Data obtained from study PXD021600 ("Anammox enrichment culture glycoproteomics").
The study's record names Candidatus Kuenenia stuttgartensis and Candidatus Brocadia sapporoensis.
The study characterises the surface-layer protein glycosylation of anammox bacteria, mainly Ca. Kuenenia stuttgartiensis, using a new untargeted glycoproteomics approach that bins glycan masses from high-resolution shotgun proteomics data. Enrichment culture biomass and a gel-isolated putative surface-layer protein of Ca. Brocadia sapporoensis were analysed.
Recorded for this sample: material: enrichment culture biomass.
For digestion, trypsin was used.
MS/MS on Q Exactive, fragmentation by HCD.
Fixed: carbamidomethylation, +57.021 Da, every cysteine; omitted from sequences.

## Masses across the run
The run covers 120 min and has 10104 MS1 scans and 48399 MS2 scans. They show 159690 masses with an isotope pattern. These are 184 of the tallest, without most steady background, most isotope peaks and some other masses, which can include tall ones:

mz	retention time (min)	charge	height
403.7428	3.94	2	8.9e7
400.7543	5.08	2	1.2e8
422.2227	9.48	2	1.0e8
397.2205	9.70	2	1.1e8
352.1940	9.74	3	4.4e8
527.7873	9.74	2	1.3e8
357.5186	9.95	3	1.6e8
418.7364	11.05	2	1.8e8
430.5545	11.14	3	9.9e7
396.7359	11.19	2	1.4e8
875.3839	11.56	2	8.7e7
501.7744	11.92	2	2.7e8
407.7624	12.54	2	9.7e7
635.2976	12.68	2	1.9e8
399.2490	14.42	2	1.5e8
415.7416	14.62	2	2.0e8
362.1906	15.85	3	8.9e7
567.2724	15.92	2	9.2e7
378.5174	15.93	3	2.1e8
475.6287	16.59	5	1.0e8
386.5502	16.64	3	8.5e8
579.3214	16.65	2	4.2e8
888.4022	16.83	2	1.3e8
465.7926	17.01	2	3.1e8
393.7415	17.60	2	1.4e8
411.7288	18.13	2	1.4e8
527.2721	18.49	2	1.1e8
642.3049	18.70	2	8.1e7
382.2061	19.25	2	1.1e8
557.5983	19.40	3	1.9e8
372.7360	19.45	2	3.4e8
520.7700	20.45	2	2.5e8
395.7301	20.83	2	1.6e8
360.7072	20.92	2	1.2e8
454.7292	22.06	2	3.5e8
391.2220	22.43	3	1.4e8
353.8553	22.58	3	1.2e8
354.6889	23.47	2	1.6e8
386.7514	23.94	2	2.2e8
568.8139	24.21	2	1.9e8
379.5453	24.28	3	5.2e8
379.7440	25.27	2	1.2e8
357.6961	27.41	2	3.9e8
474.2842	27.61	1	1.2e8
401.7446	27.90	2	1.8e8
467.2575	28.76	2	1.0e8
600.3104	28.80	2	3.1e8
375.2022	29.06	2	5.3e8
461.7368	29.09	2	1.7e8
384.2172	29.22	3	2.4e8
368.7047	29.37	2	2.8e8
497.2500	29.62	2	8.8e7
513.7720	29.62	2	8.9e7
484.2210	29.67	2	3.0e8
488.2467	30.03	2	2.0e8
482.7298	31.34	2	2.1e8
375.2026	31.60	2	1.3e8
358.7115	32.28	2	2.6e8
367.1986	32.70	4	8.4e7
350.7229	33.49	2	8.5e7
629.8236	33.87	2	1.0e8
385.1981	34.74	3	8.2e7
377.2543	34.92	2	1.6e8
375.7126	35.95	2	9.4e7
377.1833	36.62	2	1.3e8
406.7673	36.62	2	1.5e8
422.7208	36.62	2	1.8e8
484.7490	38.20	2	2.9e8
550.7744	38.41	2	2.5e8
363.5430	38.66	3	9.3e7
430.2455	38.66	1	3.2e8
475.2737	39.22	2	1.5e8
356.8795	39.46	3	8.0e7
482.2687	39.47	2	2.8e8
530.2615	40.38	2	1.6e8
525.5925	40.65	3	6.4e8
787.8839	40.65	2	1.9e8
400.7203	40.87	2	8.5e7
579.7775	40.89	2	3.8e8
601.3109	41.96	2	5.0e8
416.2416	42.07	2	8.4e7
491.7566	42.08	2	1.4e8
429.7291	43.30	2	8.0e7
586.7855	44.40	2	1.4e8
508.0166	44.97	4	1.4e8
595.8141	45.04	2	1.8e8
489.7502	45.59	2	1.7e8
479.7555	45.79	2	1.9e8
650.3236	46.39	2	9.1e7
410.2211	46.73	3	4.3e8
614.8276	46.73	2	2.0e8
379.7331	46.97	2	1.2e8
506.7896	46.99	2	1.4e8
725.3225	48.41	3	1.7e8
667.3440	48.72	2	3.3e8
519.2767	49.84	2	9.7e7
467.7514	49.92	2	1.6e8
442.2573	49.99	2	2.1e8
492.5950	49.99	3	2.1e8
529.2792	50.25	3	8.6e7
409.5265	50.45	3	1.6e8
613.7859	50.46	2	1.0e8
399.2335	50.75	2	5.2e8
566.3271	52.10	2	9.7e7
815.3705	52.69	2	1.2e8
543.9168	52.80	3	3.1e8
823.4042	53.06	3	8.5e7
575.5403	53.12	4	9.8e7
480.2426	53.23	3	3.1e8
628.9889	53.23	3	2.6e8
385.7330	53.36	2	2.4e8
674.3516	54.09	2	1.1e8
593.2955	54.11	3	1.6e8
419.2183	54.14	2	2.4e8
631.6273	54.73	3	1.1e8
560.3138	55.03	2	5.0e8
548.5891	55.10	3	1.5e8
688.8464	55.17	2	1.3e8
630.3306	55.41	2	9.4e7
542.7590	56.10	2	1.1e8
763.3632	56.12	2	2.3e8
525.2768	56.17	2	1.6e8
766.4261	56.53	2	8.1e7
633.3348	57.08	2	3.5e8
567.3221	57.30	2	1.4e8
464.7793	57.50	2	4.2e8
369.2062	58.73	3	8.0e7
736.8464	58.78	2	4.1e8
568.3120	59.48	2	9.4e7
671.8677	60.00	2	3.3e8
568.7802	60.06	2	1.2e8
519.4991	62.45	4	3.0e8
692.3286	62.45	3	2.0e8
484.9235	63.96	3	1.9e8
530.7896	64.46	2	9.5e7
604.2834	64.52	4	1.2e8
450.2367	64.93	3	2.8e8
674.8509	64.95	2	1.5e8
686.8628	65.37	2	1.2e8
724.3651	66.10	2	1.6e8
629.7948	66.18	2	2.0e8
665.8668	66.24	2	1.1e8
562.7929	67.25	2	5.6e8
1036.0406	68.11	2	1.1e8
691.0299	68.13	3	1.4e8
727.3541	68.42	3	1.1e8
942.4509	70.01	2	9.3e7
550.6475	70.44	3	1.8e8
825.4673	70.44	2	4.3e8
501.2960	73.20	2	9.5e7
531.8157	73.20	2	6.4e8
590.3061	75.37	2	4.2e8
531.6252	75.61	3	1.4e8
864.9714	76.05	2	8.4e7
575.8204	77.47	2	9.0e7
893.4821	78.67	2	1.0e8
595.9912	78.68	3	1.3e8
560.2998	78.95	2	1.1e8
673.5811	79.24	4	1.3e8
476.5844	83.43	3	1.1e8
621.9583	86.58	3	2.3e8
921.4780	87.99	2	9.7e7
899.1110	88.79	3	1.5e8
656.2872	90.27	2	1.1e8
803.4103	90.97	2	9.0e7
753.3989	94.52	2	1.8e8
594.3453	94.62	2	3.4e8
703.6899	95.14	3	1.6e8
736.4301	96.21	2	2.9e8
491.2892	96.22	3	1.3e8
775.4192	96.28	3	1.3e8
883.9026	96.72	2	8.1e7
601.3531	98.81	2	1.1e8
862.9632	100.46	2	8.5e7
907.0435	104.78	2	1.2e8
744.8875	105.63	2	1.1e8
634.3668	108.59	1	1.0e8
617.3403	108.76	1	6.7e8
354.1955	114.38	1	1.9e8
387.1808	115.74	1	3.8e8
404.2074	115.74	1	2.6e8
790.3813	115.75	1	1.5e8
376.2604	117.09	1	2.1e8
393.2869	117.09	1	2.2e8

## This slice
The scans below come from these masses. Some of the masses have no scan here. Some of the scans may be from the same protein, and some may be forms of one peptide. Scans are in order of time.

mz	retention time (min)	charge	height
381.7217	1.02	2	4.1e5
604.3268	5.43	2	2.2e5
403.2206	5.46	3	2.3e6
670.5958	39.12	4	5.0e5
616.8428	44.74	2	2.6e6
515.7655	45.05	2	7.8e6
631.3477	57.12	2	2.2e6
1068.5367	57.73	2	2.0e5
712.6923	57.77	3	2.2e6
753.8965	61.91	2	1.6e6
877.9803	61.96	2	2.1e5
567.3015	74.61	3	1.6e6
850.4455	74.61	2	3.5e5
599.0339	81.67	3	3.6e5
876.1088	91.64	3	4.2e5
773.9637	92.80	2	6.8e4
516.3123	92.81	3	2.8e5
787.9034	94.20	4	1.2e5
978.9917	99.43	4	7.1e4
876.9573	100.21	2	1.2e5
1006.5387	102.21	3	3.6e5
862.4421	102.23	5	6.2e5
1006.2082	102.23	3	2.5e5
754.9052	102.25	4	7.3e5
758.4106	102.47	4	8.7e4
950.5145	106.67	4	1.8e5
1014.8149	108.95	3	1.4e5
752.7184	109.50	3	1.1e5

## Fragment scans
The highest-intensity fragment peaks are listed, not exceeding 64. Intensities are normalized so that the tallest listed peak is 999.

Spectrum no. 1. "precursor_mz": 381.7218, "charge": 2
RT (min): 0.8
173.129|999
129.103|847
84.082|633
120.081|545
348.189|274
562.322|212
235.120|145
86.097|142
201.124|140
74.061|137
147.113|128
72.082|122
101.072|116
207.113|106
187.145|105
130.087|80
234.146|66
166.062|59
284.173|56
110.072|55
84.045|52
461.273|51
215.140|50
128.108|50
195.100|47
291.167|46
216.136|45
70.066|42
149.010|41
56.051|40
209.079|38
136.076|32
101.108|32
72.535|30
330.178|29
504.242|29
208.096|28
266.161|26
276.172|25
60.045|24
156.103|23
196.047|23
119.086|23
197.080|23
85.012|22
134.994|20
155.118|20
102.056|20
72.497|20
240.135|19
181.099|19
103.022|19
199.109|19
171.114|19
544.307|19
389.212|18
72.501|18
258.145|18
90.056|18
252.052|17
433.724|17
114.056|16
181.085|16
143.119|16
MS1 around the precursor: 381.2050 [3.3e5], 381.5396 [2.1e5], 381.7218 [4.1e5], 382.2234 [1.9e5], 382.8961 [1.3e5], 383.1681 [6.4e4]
Assigned peaks:
m/z 60.045: imm(S)
m/z 72.082: imm(V)
m/z 74.061: a1
m/z 84.082: imm(K-NH3)
m/z 86.097: imm(L/I)
m/z 101.108: imm(K)
m/z 129.103: y1-H2O
m/z 130.087: y1-NH3
m/z 143.119: int IG-CO
m/z 147.113: y1
m/z 171.114: int IG
m/z 173.129: a2
m/z 187.145: int TI-CO
m/z 201.124: b2
m/z 215.140: int TI
m/z 216.136: y2-H2O
m/z 234.146: y2
m/z 291.167: y3
m/z 330.178: y4-H2O
m/z 348.189: y4
m/z 461.273: y5
m/z 544.307: y6-H2O
m/z 562.322: y6
Top hit: TVTIGGSK, 0.95

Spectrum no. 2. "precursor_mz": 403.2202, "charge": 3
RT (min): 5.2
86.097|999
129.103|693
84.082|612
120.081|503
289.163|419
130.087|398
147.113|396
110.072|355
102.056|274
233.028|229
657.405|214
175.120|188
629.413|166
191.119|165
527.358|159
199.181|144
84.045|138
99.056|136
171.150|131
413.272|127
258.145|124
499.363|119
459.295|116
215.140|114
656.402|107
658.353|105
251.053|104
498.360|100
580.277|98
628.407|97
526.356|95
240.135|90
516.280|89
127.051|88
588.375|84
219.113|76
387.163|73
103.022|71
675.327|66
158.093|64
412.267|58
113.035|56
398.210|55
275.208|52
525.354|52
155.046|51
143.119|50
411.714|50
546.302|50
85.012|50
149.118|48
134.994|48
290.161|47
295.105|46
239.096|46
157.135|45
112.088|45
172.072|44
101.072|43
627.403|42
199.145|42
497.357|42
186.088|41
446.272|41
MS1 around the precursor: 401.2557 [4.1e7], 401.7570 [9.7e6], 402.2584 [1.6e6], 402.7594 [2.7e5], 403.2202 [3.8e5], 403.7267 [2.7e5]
Assigned peaks:
m/z 84.045: imm(E-H2O)
m/z 84.082: imm(K-NH3)
m/z 86.097: imm(L/I)
m/z 102.056: imm(E)
m/z 110.072: imm(H)
m/z 129.103: y1-H2O
m/z 130.087: y1-NH3
m/z 147.113: y1
m/z 215.140: a2
m/z 398.210: y7^2
m/z 446.272: y4
m/z 658.353: y6
Top hit: LEGIHPDKGNK, 0.90

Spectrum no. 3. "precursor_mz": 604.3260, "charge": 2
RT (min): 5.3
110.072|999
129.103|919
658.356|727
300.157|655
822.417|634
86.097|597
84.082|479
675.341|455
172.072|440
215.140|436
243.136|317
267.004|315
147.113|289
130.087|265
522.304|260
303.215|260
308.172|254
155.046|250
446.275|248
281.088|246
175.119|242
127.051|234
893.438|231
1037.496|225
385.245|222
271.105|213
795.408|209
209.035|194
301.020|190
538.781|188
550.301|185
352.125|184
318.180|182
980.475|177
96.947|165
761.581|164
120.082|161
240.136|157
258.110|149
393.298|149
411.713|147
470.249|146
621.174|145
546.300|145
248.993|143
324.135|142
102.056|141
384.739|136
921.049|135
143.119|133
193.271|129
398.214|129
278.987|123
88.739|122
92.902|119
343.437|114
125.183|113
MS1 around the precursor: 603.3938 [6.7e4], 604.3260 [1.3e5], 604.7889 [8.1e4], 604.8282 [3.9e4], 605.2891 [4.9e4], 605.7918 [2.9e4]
Same neutral mass as scan 2, in a different charge state and at about the same time. The peaks in common include scan 2's y1, y4, y6 and y7^2.
Assigned peaks:
m/z 84.082: imm(K-NH3)
m/z 86.097: imm(L/I)
m/z 102.056: imm(E)
m/z 110.072: imm(H)
m/z 129.103: y1-H2O
m/z 130.087: y1-NH3
m/z 147.113: y1
m/z 215.140: a2
m/z 243.136: b2
m/z 300.157: b3
m/z 308.172: int GIH
m/z 318.180: y3
m/z 398.214: y7^2
m/z 446.275: y4
m/z 522.304: a5
m/z 538.781: y10-H2O^2
m/z 550.301: b5
m/z 658.356: y6
m/z 795.408: y7
Top hit: LEGIHPDKGNK, 0.99

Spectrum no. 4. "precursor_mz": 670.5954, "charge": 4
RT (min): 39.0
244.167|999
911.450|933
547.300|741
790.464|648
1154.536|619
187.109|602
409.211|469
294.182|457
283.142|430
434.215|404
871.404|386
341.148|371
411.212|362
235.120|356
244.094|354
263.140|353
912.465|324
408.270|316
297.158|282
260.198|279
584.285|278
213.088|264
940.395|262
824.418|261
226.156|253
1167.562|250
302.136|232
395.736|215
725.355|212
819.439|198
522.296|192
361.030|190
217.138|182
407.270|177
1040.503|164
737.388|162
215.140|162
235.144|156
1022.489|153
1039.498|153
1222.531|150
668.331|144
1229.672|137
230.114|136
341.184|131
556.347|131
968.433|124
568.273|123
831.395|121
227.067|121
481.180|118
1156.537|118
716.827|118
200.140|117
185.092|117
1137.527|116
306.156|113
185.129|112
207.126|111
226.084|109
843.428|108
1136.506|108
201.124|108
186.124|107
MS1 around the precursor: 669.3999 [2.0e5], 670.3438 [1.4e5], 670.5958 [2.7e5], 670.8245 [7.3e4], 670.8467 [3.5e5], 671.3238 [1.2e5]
Assigned peaks:
m/z 226.156: y2-H2O
m/z 244.167: y2
m/z 283.142: int PAN
m/z 297.158: int PAQ
m/z 341.148: int PDQ
m/z 395.736: y8^2
m/z 434.215: int HPAQ
m/z 547.300: y16^3
m/z 556.347: y6
m/z 584.285: b11^2
m/z 668.331: b13^2
m/z 725.355: b14^2
m/z 790.464: y8
m/z 831.395: b16^2
m/z 871.404: b8
m/z 1022.489: b10-NH3
m/z 1039.498: b10
m/z 1040.503: b10+i
m/z 1167.562: b11
m/z 1229.672: y12
Top hit: KVYGGDNHPAQPANPDQVPHAGAIPK as its M+1 isotope, 0.90

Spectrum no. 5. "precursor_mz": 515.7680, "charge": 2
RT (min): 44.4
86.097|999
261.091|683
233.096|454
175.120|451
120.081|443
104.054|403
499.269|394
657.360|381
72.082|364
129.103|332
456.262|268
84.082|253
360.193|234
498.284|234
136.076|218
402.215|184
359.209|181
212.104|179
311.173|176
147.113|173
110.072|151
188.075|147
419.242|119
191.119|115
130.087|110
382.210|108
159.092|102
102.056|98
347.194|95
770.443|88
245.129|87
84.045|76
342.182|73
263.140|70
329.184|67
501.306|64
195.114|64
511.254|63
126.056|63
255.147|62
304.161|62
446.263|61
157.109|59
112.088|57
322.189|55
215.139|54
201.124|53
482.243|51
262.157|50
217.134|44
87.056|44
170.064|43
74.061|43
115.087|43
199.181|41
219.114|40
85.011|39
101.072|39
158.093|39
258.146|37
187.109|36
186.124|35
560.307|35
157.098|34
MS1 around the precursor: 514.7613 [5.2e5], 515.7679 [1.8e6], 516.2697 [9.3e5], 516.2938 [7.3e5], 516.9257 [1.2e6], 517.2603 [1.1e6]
Assigned peaks:
m/z 72.082: imm(V)
m/z 84.045: imm(E-H2O)
m/z 84.082: imm(K-NH3)
m/z 86.097: imm(L/I)
m/z 87.056: imm(N)
m/z 102.056: imm(E)
m/z 104.054: imm(M)
m/z 129.103: y1-H2O
m/z 130.087: y1-NH3
m/z 147.113: y1
m/z 233.096: a2
m/z 258.146: y2-H2O
m/z 261.091: b2
m/z 311.173: int PNV
m/z 329.184: y6^2
m/z 347.194: y3
m/z 382.210: int PNVA
m/z 446.263: y4
m/z 511.254: int PNVAE
m/z 560.307: y5
m/z 657.360: y6
m/z 770.443: y7
Top hit: MEIPNVAEK, 0.99

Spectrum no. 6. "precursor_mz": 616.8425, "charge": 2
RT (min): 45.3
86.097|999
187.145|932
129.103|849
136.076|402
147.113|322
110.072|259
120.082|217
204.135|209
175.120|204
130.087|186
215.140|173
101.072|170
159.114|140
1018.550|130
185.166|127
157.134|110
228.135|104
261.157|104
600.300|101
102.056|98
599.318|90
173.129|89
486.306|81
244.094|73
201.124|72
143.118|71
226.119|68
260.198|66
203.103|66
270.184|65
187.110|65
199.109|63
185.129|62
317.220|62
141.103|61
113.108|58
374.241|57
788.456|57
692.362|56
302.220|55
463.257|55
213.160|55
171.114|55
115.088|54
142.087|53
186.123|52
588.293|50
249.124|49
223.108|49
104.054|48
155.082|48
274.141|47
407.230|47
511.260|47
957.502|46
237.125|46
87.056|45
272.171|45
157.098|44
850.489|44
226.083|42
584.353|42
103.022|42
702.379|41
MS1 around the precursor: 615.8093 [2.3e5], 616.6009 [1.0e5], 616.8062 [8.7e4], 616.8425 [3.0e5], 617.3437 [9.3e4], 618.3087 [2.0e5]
Assigned peaks:
m/z 86.097: imm(L/I)
m/z 87.056: imm(N)
m/z 102.056: imm(E)
m/z 129.103: y1-H2O
m/z 130.087: y1-NH3
m/z 147.113: y1
m/z 187.145: a2
m/z 215.140: b2
m/z 260.198: y2
m/z 788.456: y7
m/z 1018.550: y9
Top hit: TITENETAILK, 0.90

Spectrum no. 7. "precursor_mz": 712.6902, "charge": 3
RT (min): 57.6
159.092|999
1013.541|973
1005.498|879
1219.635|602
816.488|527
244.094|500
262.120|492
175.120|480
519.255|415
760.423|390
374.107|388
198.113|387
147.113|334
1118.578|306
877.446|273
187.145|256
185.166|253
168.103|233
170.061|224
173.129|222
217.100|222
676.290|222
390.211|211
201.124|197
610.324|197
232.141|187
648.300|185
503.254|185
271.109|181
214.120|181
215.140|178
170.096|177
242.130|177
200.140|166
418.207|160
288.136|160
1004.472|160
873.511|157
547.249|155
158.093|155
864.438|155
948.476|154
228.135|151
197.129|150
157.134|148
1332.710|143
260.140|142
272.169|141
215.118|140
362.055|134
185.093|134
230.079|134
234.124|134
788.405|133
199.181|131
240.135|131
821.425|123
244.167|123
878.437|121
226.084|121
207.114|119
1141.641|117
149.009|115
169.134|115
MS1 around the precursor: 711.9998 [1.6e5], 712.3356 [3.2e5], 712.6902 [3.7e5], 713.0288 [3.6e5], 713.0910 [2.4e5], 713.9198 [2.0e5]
Assigned peaks:
m/z 158.093: y1-NH3
m/z 159.092: imm(W)
m/z 175.120: y1
m/z 226.084: int EGG-H2O
m/z 244.094: int EGG
m/z 260.140: a2
m/z 288.136: b2
m/z 390.211: y4
m/z 503.254: y10^2
m/z 519.255: y5
m/z 610.324: y12^2
m/z 648.300: y6
m/z 788.405: y15^2
m/z 877.446: y8
m/z 948.476: y9
m/z 1005.498: y10
m/z 1118.578: y11
m/z 1219.635: y12
m/z 1332.710: y13
Top hit: WTSSVNEITIGATKEEGGTR, 0.90

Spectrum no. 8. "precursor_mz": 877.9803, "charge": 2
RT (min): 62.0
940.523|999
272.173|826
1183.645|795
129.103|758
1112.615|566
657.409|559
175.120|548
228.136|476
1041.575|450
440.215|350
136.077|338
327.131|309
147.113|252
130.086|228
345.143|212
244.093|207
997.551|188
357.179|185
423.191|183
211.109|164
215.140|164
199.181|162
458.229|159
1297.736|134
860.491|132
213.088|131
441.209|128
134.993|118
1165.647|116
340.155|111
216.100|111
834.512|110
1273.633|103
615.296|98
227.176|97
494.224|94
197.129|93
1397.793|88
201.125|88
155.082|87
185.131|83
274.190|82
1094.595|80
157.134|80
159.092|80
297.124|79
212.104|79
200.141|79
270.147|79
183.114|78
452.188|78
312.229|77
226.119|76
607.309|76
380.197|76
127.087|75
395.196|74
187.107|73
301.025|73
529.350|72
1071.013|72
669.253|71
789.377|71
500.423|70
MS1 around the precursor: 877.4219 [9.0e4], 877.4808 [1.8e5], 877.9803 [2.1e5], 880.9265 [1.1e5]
Assigned peaks:
m/z 157.134: int IA-CO
m/z 175.120: y1
m/z 185.131: int IA
m/z 197.129: int TI-H2O
m/z 200.141: a2
m/z 211.109: b2-NH3
m/z 215.140: int TI
m/z 216.100: int NE-CO
m/z 228.136: b2
m/z 244.093: int NE
m/z 270.147: int ATP
m/z 274.190: y2
m/z 327.131: int NET-H2O
m/z 340.155: b3-NH3
m/z 345.143: int NET
m/z 357.179: b3
m/z 440.215: b4-H2O
m/z 458.229: b4
m/z 529.350: y5
m/z 657.409: y6
m/z 940.523: y9
m/z 1041.575: y10
m/z 1094.595: y11-H2O
m/z 1112.615: y11
m/z 1165.647: y12-H2O
m/z 1183.645: y12
m/z 1397.793: y14
Top hit: LNETIAATPADQAALVR as its M+1 isotope, 0.99

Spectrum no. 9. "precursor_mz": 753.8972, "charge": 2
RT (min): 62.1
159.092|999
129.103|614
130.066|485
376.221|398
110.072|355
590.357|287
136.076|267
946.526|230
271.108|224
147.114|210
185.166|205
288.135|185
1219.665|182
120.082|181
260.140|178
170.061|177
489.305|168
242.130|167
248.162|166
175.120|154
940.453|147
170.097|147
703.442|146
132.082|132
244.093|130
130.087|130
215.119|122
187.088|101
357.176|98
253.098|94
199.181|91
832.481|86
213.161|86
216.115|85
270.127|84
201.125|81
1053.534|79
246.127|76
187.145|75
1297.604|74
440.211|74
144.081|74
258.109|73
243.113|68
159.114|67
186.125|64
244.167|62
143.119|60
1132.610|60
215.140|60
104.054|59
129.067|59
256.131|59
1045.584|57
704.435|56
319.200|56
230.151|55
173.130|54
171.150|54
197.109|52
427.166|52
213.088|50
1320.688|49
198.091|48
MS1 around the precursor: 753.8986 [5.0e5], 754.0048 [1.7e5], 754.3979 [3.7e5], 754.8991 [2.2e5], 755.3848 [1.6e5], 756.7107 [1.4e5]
Compared with scan 7, this peptide measures about 629.27 Da lighter. The peaks in common include that scan's b2. Shifted by that mass: scan 7's y9 to 319.200 (y3 here), y10 to 376.221 (y4 here), y11 to 489.305 (y5 here), y12 to 590.357 (y6 here), y13 to 703.442 (y7 here).
Assigned peaks:
m/z 129.103: y1-H2O
m/z 130.087: y1-NH3
m/z 147.114: y1
m/z 159.092: imm(W)
m/z 230.151: y2-H2O
m/z 248.162: y2
m/z 260.140: a2
m/z 270.127: b2-H2O
m/z 288.135: b2
m/z 319.200: y3
m/z 357.176: int NEI
m/z 376.221: y4
m/z 489.305: y5
m/z 590.357: y6
m/z 703.442: y7
m/z 832.481: y8
m/z 946.526: y9
m/z 1045.584: y10
m/z 1219.665: y12
m/z 1320.688: y13
Top hit: WTSSVNEITIGATK, 0.99

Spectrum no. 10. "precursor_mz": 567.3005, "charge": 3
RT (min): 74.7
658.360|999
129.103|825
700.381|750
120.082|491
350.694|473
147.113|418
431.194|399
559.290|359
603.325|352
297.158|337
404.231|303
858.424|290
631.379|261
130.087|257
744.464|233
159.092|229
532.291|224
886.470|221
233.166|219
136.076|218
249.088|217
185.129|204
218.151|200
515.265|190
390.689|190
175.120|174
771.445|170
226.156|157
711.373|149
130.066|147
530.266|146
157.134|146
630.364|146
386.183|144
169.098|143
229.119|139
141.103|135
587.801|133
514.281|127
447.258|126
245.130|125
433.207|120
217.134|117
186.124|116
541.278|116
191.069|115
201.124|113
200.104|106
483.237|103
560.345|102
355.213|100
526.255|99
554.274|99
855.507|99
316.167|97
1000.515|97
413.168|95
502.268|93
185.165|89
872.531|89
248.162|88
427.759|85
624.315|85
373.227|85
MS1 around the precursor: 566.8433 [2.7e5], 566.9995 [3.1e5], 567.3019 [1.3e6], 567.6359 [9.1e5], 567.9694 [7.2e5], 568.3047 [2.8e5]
Assigned peaks:
m/z 120.082: imm(F)
m/z 129.103: y1-H2O
m/z 130.087: y1-NH3
m/z 141.103: int PA-CO
m/z 147.113: y1
m/z 159.092: imm(W)
m/z 169.098: int PA
m/z 200.104: int AQ
m/z 201.124: y2-NH3
m/z 217.134: int PF-CO
m/z 218.151: y2
m/z 226.156: b2
m/z 229.119: int LD
m/z 245.130: int PF
m/z 297.158: int PAQ
m/z 316.167: int PFA
m/z 350.694: y6^2
m/z 355.213: b3-H2O
m/z 373.227: b3
m/z 386.183: int AQW
m/z 404.231: y3
m/z 431.194: int PFAD
m/z 433.207: int FADV
m/z 483.237: int PAQW
m/z 514.281: y4-H2O
m/z 515.265: y4-NH3
m/z 530.266: int PFADV
m/z 532.291: y4
m/z 541.278: b5-H2O
m/z 554.274: int PAQWA
m/z 559.290: b5
m/z 603.325: y5
m/z 630.364: a6
m/z 658.360: b6
m/z 700.381: y6
m/z 771.445: b7
m/z 886.470: b8
m/z 1000.515: b9
Top hit: KPFADVLDNPAQWAK, 0.99

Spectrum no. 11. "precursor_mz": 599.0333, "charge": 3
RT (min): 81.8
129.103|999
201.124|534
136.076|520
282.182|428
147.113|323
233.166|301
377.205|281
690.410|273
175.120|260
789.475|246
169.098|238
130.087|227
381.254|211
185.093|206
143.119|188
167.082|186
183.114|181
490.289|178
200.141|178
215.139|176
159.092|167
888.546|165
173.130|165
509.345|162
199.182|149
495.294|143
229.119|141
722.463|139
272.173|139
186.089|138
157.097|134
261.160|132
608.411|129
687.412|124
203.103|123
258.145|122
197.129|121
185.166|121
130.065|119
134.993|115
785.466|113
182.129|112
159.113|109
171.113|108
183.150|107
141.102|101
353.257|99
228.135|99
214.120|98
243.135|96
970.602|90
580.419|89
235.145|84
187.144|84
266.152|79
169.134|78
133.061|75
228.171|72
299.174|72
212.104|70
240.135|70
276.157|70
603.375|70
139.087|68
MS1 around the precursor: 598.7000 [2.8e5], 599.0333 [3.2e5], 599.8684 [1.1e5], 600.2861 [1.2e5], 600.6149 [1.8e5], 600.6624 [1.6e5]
Assigned peaks:
m/z 129.103: y1-H2O
m/z 130.087: y1-NH3
m/z 147.113: y1
m/z 228.171: b2
m/z 258.145: y2-H2O
m/z 276.157: y2
m/z 282.182: int PAL
m/z 377.205: y3
m/z 381.254: int VPAL
m/z 490.289: y4
m/z 495.294: int PALVN
m/z 509.345: b5
m/z 580.419: a6
m/z 603.375: y5
m/z 608.411: b6
m/z 690.410: y6
m/z 722.463: b7
m/z 789.475: y7
m/z 888.546: y8
Top hit: KVPALVNPSVVSLITEK as its M+1 isotope, 0.99

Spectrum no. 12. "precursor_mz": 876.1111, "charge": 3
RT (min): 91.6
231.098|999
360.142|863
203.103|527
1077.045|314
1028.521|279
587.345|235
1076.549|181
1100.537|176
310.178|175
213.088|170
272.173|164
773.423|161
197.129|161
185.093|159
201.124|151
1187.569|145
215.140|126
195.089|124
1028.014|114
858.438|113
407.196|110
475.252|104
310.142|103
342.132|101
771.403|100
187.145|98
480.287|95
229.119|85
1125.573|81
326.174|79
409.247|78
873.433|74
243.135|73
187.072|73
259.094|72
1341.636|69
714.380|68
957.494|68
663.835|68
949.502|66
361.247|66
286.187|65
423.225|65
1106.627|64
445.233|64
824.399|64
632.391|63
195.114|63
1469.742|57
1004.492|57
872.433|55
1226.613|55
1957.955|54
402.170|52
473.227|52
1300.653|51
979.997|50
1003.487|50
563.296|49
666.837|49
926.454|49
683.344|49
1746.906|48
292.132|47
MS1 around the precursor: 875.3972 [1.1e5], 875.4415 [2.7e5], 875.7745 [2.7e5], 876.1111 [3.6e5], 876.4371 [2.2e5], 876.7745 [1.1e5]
Assigned peaks:
m/z 195.089: b2
m/z 361.247: y3
m/z 475.252: b9^2
m/z 587.345: y5
m/z 632.391: b6
m/z 663.835: b12^2
m/z 773.423: y6
m/z 949.502: b9
m/z 1003.487: y8
m/z 1004.492: y8+i
m/z 1100.537: y9
m/z 1187.569: y10
m/z 1300.653: y11
Top hit: GHKPVIAMDVYDISPDDWPETLK, 0.90

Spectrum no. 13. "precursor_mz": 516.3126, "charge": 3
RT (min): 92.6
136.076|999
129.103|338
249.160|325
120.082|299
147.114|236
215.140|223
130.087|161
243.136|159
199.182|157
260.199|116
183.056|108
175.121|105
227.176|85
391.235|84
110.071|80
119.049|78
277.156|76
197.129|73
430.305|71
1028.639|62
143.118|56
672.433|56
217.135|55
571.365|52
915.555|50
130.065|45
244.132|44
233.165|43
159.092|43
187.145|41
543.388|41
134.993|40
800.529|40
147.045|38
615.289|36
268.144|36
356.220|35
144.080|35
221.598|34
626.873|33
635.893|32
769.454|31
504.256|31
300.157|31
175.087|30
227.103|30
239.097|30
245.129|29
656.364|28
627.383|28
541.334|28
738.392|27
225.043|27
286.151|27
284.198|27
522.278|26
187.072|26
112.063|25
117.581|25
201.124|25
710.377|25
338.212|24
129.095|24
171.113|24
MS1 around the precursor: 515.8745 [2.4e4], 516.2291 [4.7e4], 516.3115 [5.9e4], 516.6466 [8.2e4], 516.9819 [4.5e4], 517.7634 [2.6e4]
Assigned peaks:
m/z 129.103: y1-H2O
m/z 130.087: y1-NH3
m/z 136.076: imm(Y)
m/z 143.118: int IG-CO
m/z 147.114: y1
m/z 171.113: int IG
m/z 187.145: y3^2
m/z 199.182: int LL-CO
m/z 215.140: int LE-CO
m/z 227.176: int LL
m/z 243.136: int LE
m/z 244.132: int DK
m/z 249.160: a2
m/z 260.199: y2
m/z 277.156: b2
m/z 284.198: int IGI
m/z 300.157: int EIG
m/z 356.220: int LEL
m/z 430.305: y4
m/z 543.388: y5
m/z 571.365: y10^2
m/z 635.893: y11^2
m/z 672.433: y6
m/z 800.529: y7
m/z 915.555: y8
m/z 1028.639: y9
Top hit: YLELLDKEIGILK, 0.99

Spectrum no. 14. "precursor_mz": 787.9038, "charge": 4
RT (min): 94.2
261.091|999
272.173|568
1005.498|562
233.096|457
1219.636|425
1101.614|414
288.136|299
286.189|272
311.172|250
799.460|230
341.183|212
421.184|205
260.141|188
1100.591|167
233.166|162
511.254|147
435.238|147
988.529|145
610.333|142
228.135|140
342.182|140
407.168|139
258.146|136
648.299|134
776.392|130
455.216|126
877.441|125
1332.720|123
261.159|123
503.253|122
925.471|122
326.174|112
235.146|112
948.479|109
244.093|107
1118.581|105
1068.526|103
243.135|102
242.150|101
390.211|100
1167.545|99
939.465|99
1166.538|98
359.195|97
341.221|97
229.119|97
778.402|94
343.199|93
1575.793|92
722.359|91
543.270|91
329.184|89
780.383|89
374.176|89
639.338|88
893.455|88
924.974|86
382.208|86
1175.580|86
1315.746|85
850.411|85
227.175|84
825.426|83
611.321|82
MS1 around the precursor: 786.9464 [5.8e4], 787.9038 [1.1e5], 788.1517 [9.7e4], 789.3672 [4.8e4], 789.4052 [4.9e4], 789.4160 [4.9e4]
Assigned peaks:
m/z 233.096: a2
m/z 242.150: int IGA
m/z 244.093: int EGG
m/z 261.091: b2
m/z 311.172: int PNV
m/z 329.184: int AEK
m/z 341.183: int TKE-H2O
m/z 343.199: int TIGA
m/z 359.195: int TKE
m/z 374.176: b3
m/z 382.208: int PNVA
m/z 390.211: y4
m/z 503.253: y10^2
m/z 511.254: int PNVAE
m/z 648.299: y6
m/z 776.392: y7
m/z 877.441: y8
m/z 924.974: y18^2
m/z 925.471: y26^3
m/z 948.479: y9
m/z 1005.498: y10
m/z 1068.526: y20^2
m/z 1118.581: y11
m/z 1219.636: y12
m/z 1332.720: y13
m/z 1575.793: y15
Top hit: MEIPNVAEKWTSSVNEITIGATKEEGGTR as its M+1 isotope, 0.95

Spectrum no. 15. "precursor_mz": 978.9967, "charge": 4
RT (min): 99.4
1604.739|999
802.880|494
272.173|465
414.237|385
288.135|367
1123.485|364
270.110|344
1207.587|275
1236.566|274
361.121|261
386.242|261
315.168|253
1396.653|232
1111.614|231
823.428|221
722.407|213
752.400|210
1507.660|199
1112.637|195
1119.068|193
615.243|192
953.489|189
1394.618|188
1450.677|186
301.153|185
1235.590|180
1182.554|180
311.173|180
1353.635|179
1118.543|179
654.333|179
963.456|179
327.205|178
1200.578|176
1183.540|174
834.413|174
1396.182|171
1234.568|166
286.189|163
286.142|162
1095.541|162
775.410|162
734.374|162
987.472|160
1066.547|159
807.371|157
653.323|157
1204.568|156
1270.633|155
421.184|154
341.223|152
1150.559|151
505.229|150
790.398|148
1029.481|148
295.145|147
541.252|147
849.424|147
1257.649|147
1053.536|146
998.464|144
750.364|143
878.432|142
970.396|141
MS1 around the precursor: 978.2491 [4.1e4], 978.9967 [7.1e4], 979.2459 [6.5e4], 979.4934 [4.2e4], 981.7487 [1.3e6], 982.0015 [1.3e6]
Assigned peaks:
m/z 270.110: int PGD
m/z 301.153: b3
m/z 315.168: b6-NH3^2
m/z 361.121: int MND
m/z 802.880: y14^2
m/z 834.413: y7
m/z 963.456: y8
m/z 1123.485: y9
m/z 1236.566: y10
m/z 1450.677: y12
m/z 1507.660: y13
m/z 1604.739: y14
Top hit: DKGVFVMEVWSETPAFKAGILPGDVICEMNDDVIK as its M+3 isotope, 0.60; or none of these, 0.40

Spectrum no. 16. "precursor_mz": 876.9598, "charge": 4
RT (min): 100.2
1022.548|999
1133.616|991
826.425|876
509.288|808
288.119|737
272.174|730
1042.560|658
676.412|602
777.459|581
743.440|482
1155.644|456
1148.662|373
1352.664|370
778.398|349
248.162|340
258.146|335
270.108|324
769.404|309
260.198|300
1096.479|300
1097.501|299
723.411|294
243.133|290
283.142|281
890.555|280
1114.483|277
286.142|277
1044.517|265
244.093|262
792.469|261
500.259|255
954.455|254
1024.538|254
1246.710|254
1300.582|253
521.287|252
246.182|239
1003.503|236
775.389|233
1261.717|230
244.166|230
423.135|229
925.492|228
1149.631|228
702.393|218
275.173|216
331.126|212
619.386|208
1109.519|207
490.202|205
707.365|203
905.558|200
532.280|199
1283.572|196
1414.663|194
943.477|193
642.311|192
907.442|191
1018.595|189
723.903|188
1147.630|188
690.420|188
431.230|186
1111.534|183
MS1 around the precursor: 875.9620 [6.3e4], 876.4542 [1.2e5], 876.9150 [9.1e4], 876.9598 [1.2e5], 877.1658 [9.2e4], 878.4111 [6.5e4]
Assigned peaks:
m/z 248.162: y2
m/z 258.146: b3
m/z 743.440: y7
m/z 943.477: b9
m/z 1003.503: y20^2
m/z 1024.538: b10-H2O
m/z 1042.560: b10
m/z 1044.517: y30^3
m/z 1155.644: b11
Top hit: SLGLEKEEGVLVLEVDDNSPAGHAGIEPGDLITK as its M+3 isotope, 0.55; or none of these, 0.45

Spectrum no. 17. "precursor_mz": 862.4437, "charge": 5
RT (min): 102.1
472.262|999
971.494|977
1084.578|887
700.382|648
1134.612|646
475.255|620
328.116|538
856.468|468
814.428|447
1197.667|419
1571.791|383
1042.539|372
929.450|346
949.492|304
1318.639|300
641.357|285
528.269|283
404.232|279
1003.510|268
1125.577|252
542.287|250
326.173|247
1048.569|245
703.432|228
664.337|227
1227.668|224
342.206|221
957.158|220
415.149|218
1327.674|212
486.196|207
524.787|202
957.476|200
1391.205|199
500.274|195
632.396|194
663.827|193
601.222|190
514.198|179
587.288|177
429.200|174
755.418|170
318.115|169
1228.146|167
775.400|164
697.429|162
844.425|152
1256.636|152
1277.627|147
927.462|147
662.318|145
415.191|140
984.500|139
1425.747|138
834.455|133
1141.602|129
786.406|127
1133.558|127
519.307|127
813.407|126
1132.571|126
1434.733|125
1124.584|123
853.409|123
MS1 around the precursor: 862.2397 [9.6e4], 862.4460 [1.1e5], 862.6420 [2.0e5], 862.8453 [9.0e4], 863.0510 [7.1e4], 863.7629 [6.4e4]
Assigned peaks:
m/z 318.115: int AMD
m/z 328.116: int PDD
m/z 404.232: y3
m/z 415.149: int SPDD
m/z 475.255: b9^2
m/z 514.198: int PDDW
m/z 519.307: b5
m/z 524.787: b10^2
m/z 632.396: b6
m/z 663.827: b12^2
m/z 664.337: y12^2
m/z 697.429: int PETLKK
m/z 700.382: y6
m/z 703.432: b7
m/z 786.406: y14^2
m/z 814.428: y7
m/z 834.455: b8
m/z 927.462: b17^2
m/z 929.450: y8
m/z 949.492: b9
m/z 1042.539: y9
m/z 1048.569: b10
m/z 1124.584: y10-NH3
m/z 1134.612: y20^2
m/z 1141.602: y10
m/z 1227.668: y21^2
m/z 1256.636: y11
m/z 1327.674: y12
m/z 1391.205: y24^2
m/z 1434.733: y25^2
m/z 1571.791: y14
Top hit: GHKPVIAMDVYDISPDDWPETLKKPFADVLDNPAQWAK as its M+1 isotope, 0.99

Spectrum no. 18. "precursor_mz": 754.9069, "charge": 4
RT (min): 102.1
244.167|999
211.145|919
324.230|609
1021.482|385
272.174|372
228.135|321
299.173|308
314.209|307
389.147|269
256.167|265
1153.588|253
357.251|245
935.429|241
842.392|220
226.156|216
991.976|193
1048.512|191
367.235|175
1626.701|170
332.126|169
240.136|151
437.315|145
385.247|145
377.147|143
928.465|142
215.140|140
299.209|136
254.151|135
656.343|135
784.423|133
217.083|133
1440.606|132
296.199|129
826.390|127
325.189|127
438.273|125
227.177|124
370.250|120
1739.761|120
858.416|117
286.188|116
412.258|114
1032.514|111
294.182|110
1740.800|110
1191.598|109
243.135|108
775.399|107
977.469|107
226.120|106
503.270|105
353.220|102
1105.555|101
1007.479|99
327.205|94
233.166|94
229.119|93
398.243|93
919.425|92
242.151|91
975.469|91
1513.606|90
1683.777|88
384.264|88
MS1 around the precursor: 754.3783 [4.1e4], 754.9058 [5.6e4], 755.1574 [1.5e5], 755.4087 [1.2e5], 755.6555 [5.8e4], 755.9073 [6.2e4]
Assigned peaks:
m/z 226.156: y2-H2O
m/z 228.135: int AVG
m/z 242.151: int AAV
m/z 244.167: y2
m/z 254.151: int GVP
m/z 256.167: int LAA
m/z 296.199: b3-H2O
m/z 299.173: int AAVG
m/z 314.209: b3
m/z 324.230: int PLI
m/z 327.205: int AVGV
m/z 353.220: int VGVP
m/z 357.251: y3
m/z 367.235: b4-H2O
m/z 385.247: b4
m/z 437.315: int PLII
m/z 438.273: b5-H2O
m/z 842.392: y14^2
m/z 935.429: y15^2
m/z 991.976: y16^2
m/z 1048.512: y17^2
m/z 1153.588: y19^2
m/z 1683.777: y14
Top hit: SILAAVGVPLIIWGCEHDEKDNEILPK, 0.90

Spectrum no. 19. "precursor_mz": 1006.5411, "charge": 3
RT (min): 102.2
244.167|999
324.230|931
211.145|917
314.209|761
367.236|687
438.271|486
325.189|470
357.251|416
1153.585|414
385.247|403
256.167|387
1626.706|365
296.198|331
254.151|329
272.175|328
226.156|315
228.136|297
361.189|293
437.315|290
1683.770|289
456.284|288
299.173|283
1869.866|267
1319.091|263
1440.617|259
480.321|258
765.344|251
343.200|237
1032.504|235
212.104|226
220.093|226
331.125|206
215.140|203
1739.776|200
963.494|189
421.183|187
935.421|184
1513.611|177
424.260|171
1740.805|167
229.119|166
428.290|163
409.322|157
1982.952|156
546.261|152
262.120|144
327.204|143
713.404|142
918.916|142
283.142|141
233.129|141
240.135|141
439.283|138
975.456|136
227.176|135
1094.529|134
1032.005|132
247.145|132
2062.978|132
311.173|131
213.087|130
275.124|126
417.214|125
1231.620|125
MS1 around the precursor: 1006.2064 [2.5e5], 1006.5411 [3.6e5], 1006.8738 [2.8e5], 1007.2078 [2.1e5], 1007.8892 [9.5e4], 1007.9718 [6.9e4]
Assigned peaks:
m/z 226.156: y2-H2O
m/z 228.136: int AVG
m/z 244.167: y2
m/z 254.151: int GVP
m/z 256.167: int LAA
m/z 296.198: b3-H2O
m/z 299.173: int AAVG
m/z 314.209: b3
m/z 324.230: int PLI
m/z 327.204: int AVGV
m/z 357.251: y3
m/z 367.236: b4-H2O
m/z 385.247: b4
m/z 428.290: a5
m/z 437.315: int PLII
m/z 438.271: b5-H2O
m/z 456.284: b5
m/z 1153.585: y19^2
m/z 1231.620: y21^2
m/z 1683.770: y14
m/z 1869.866: y15
m/z 1982.952: y16
Top hit: SILAAVGVPLIIWGCEHDEKDNEILPK as its M+1 isotope, 0.90

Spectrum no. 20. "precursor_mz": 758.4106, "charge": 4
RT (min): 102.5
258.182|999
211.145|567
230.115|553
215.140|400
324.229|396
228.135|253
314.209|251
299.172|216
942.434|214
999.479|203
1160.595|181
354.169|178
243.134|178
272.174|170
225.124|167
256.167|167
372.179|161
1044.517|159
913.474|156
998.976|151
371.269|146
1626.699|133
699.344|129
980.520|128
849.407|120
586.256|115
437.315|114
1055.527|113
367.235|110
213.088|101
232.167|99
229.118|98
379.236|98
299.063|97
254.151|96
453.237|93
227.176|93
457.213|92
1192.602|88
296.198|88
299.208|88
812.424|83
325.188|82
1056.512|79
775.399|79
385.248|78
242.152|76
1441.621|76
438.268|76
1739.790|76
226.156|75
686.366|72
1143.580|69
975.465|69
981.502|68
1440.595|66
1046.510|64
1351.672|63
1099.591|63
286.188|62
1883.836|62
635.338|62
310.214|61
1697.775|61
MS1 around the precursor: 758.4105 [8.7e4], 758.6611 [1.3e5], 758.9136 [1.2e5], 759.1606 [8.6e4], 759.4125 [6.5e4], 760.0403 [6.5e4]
Assigned peaks: none made
Top hit: unassigned

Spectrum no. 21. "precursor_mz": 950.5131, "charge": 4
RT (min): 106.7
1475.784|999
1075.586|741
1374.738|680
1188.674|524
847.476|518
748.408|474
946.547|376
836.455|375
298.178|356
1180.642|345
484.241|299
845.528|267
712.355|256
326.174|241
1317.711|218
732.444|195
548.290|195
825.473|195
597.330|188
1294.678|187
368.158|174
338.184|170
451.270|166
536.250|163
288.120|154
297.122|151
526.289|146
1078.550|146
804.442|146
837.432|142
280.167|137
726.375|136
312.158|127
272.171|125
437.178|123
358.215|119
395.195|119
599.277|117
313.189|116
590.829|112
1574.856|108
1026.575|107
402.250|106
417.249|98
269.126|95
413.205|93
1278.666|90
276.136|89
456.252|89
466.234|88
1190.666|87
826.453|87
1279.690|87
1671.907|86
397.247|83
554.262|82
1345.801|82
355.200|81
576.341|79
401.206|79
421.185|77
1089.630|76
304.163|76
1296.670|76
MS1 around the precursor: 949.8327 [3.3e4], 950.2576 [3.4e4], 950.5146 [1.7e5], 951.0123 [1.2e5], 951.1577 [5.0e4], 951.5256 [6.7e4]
Assigned peaks:
m/z 338.184: b3
m/z 402.250: y3
m/z 451.270: b4
m/z 590.829: y12^2
m/z 732.444: b7
m/z 845.528: b8
m/z 1026.575: y10
m/z 1180.642: y12
m/z 1294.678: y13
Top hit: THVIPLALPFLYEDFFQTDAAINPGNSGGPLVNLR as its M+2 isotope, 0.85; or none of these, 0.15

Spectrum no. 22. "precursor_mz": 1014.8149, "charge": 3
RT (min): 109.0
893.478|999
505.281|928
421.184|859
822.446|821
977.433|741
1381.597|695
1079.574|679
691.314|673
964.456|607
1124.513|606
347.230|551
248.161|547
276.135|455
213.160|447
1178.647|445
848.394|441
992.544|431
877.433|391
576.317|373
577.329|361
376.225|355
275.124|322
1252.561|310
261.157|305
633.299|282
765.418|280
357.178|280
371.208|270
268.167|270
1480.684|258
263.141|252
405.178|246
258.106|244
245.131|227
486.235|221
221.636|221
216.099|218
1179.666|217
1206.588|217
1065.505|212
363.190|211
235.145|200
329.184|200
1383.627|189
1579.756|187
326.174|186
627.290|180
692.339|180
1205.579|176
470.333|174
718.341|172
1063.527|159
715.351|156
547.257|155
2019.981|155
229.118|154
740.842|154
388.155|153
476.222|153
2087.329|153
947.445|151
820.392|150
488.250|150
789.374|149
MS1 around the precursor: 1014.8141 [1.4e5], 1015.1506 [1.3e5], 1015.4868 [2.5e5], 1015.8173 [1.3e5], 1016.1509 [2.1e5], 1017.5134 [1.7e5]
Assigned peaks: none made
Top hit: not identified

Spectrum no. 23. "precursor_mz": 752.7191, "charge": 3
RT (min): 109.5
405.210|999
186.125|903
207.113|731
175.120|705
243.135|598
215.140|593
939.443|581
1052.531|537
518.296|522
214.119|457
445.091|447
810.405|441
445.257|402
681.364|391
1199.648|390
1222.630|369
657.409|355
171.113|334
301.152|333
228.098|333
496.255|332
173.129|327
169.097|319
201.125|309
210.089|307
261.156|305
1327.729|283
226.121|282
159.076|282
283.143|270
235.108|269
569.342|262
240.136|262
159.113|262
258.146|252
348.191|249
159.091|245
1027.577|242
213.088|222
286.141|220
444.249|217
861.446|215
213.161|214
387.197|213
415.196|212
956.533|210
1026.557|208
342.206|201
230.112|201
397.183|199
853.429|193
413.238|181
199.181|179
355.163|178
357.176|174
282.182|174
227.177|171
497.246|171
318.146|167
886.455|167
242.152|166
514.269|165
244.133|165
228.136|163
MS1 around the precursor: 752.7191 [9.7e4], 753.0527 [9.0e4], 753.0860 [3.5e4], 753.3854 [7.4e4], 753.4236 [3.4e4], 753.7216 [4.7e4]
Assigned peaks:
m/z 186.125: a2
m/z 214.119: b2
m/z 240.136: int LGS-H2O
m/z 244.133: y2-NH3
m/z 258.146: int LGS
m/z 261.156: y2
m/z 283.143: int VNS-H2O
m/z 301.152: int VNS
m/z 342.206: int VIE
m/z 348.191: y3
m/z 387.197: y4-H2O
m/z 397.183: b4-H2O
m/z 405.210: y4
m/z 415.196: b4
m/z 496.255: b5-H2O
m/z 497.246: b5-NH3
m/z 514.269: b5
m/z 518.296: y5
m/z 681.364: y6
m/z 810.405: y7
m/z 939.443: y8
m/z 1052.531: y9
m/z 1222.630: y11
Top hit: NVNSVIEFMGIIEEYLGSNK, 0.99

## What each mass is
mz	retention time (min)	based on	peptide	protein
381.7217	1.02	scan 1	TVTIGGSK	acsD
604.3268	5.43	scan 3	LEGIHPDKGNK	acsD
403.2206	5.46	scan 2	LEGIHPDKGNK	acsD
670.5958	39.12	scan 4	KVYGGDNHPAQPANPDQVPHAGAIPK as its M+1 isotope	Similar to HtrA-like protein (Q1PW98)
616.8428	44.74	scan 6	TITENETAILK	Putative MscS family protein.1 (A0A6G7GJD0)
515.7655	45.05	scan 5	MEIPNVAEK	acsD
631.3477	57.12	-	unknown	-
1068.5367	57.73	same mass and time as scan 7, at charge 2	WTSSVNEITIGATKEEGGTR	acsD
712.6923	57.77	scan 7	WTSSVNEITIGATKEEGGTR	acsD
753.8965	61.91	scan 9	WTSSVNEITIGATK	acsD
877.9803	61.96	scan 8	LNETIAATPADQAALVR as its M+1 isotope	Putative MscS family protein.1 (A0A6G7GJD0)
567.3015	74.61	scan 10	KPFADVLDNPAQWAK	acsD
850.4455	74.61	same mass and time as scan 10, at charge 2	KPFADVLDNPAQWAK	acsD
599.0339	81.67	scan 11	KVPALVNPSVVSLITEK as its M+1 isotope	Similar to HtrA-like protein (Q1PW98)
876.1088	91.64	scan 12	GHKPVIAMDVYDISPDDWPETLK	acsD
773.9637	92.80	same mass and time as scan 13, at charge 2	YLELLDKEIGILK	Putative MscS family protein.1 (A0A6G7GJD0)
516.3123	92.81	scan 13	YLELLDKEIGILK	Putative MscS family protein.1 (A0A6G7GJD0)
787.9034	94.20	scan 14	MEIPNVAEKWTSSVNEITIGATKEEGGTR as its M+1 isotope	acsD
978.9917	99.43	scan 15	DKGVFVMEVWSETPAFKAGILPGDVICEMNDDVIK as its M+3 isotope (uncertain)	Similar to HtrA-like protein (Q1PW98), if the peptide is right
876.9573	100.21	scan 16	SLGLEKEEGVLVLEVDDNSPAGHAGIEPGDLITK as its M+3 isotope (uncertain)	Similar to HtrA-like protein (Q1PW98), if the peptide is right
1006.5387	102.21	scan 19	SILAAVGVPLIIWGCEHDEKDNEILPK as its M+1 isotope	acsD
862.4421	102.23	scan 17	GHKPVIAMDVYDISPDDWPETLKKPFADVLDNPAQWAK as its M+1 isotope	acsD
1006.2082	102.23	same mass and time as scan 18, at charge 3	SILAAVGVPLIIWGCEHDEKDNEILPK	acsD
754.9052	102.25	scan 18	SILAAVGVPLIIWGCEHDEKDNEILPK	acsD
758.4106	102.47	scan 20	unknown	-
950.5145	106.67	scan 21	THVIPLALPFLYEDFFQTDAAINPGNSGGPLVNLR as its M+2 isotope	Similar to HtrA-like protein (Q1PW98)
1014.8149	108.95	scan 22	unknown	-
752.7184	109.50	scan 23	NVNSVIEFMGIIEEYLGSNK	Similar to HtrA-like protein (Q1PW98)

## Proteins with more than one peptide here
- Scans 1, 2, 3, 5, 7, 9, 10, 12, 14, 17, 18 and 19: 10 peptides of Corrinoid/iron-sulfur protein small subunit (acsD, Q1PYX6, Kuenenia stuttgartiensis). These scans cover residues 1-29, 32-39, 51-88, 102-112 and 123-149 of its 318 residues.
- Scans 4, 11, 21 and 23: 4 peptides of Similar to HtrA-like protein (kustc0762, Q1PW98, Kuenenia stuttgartiensis). These scans cover residues 55-97, 202-236 and 462-481 of its 496 residues. Scans 15 and 16 may belong here too.
- Scans 6, 8 and 13: 3 peptides of Putative MscS family protein.1 (KsCSTR_03510, A0A6G7GJD0, Kuenenia stuttgartiensis). These scans cover residues 73-83, 114-126 and 166-182 of its 1232 residues.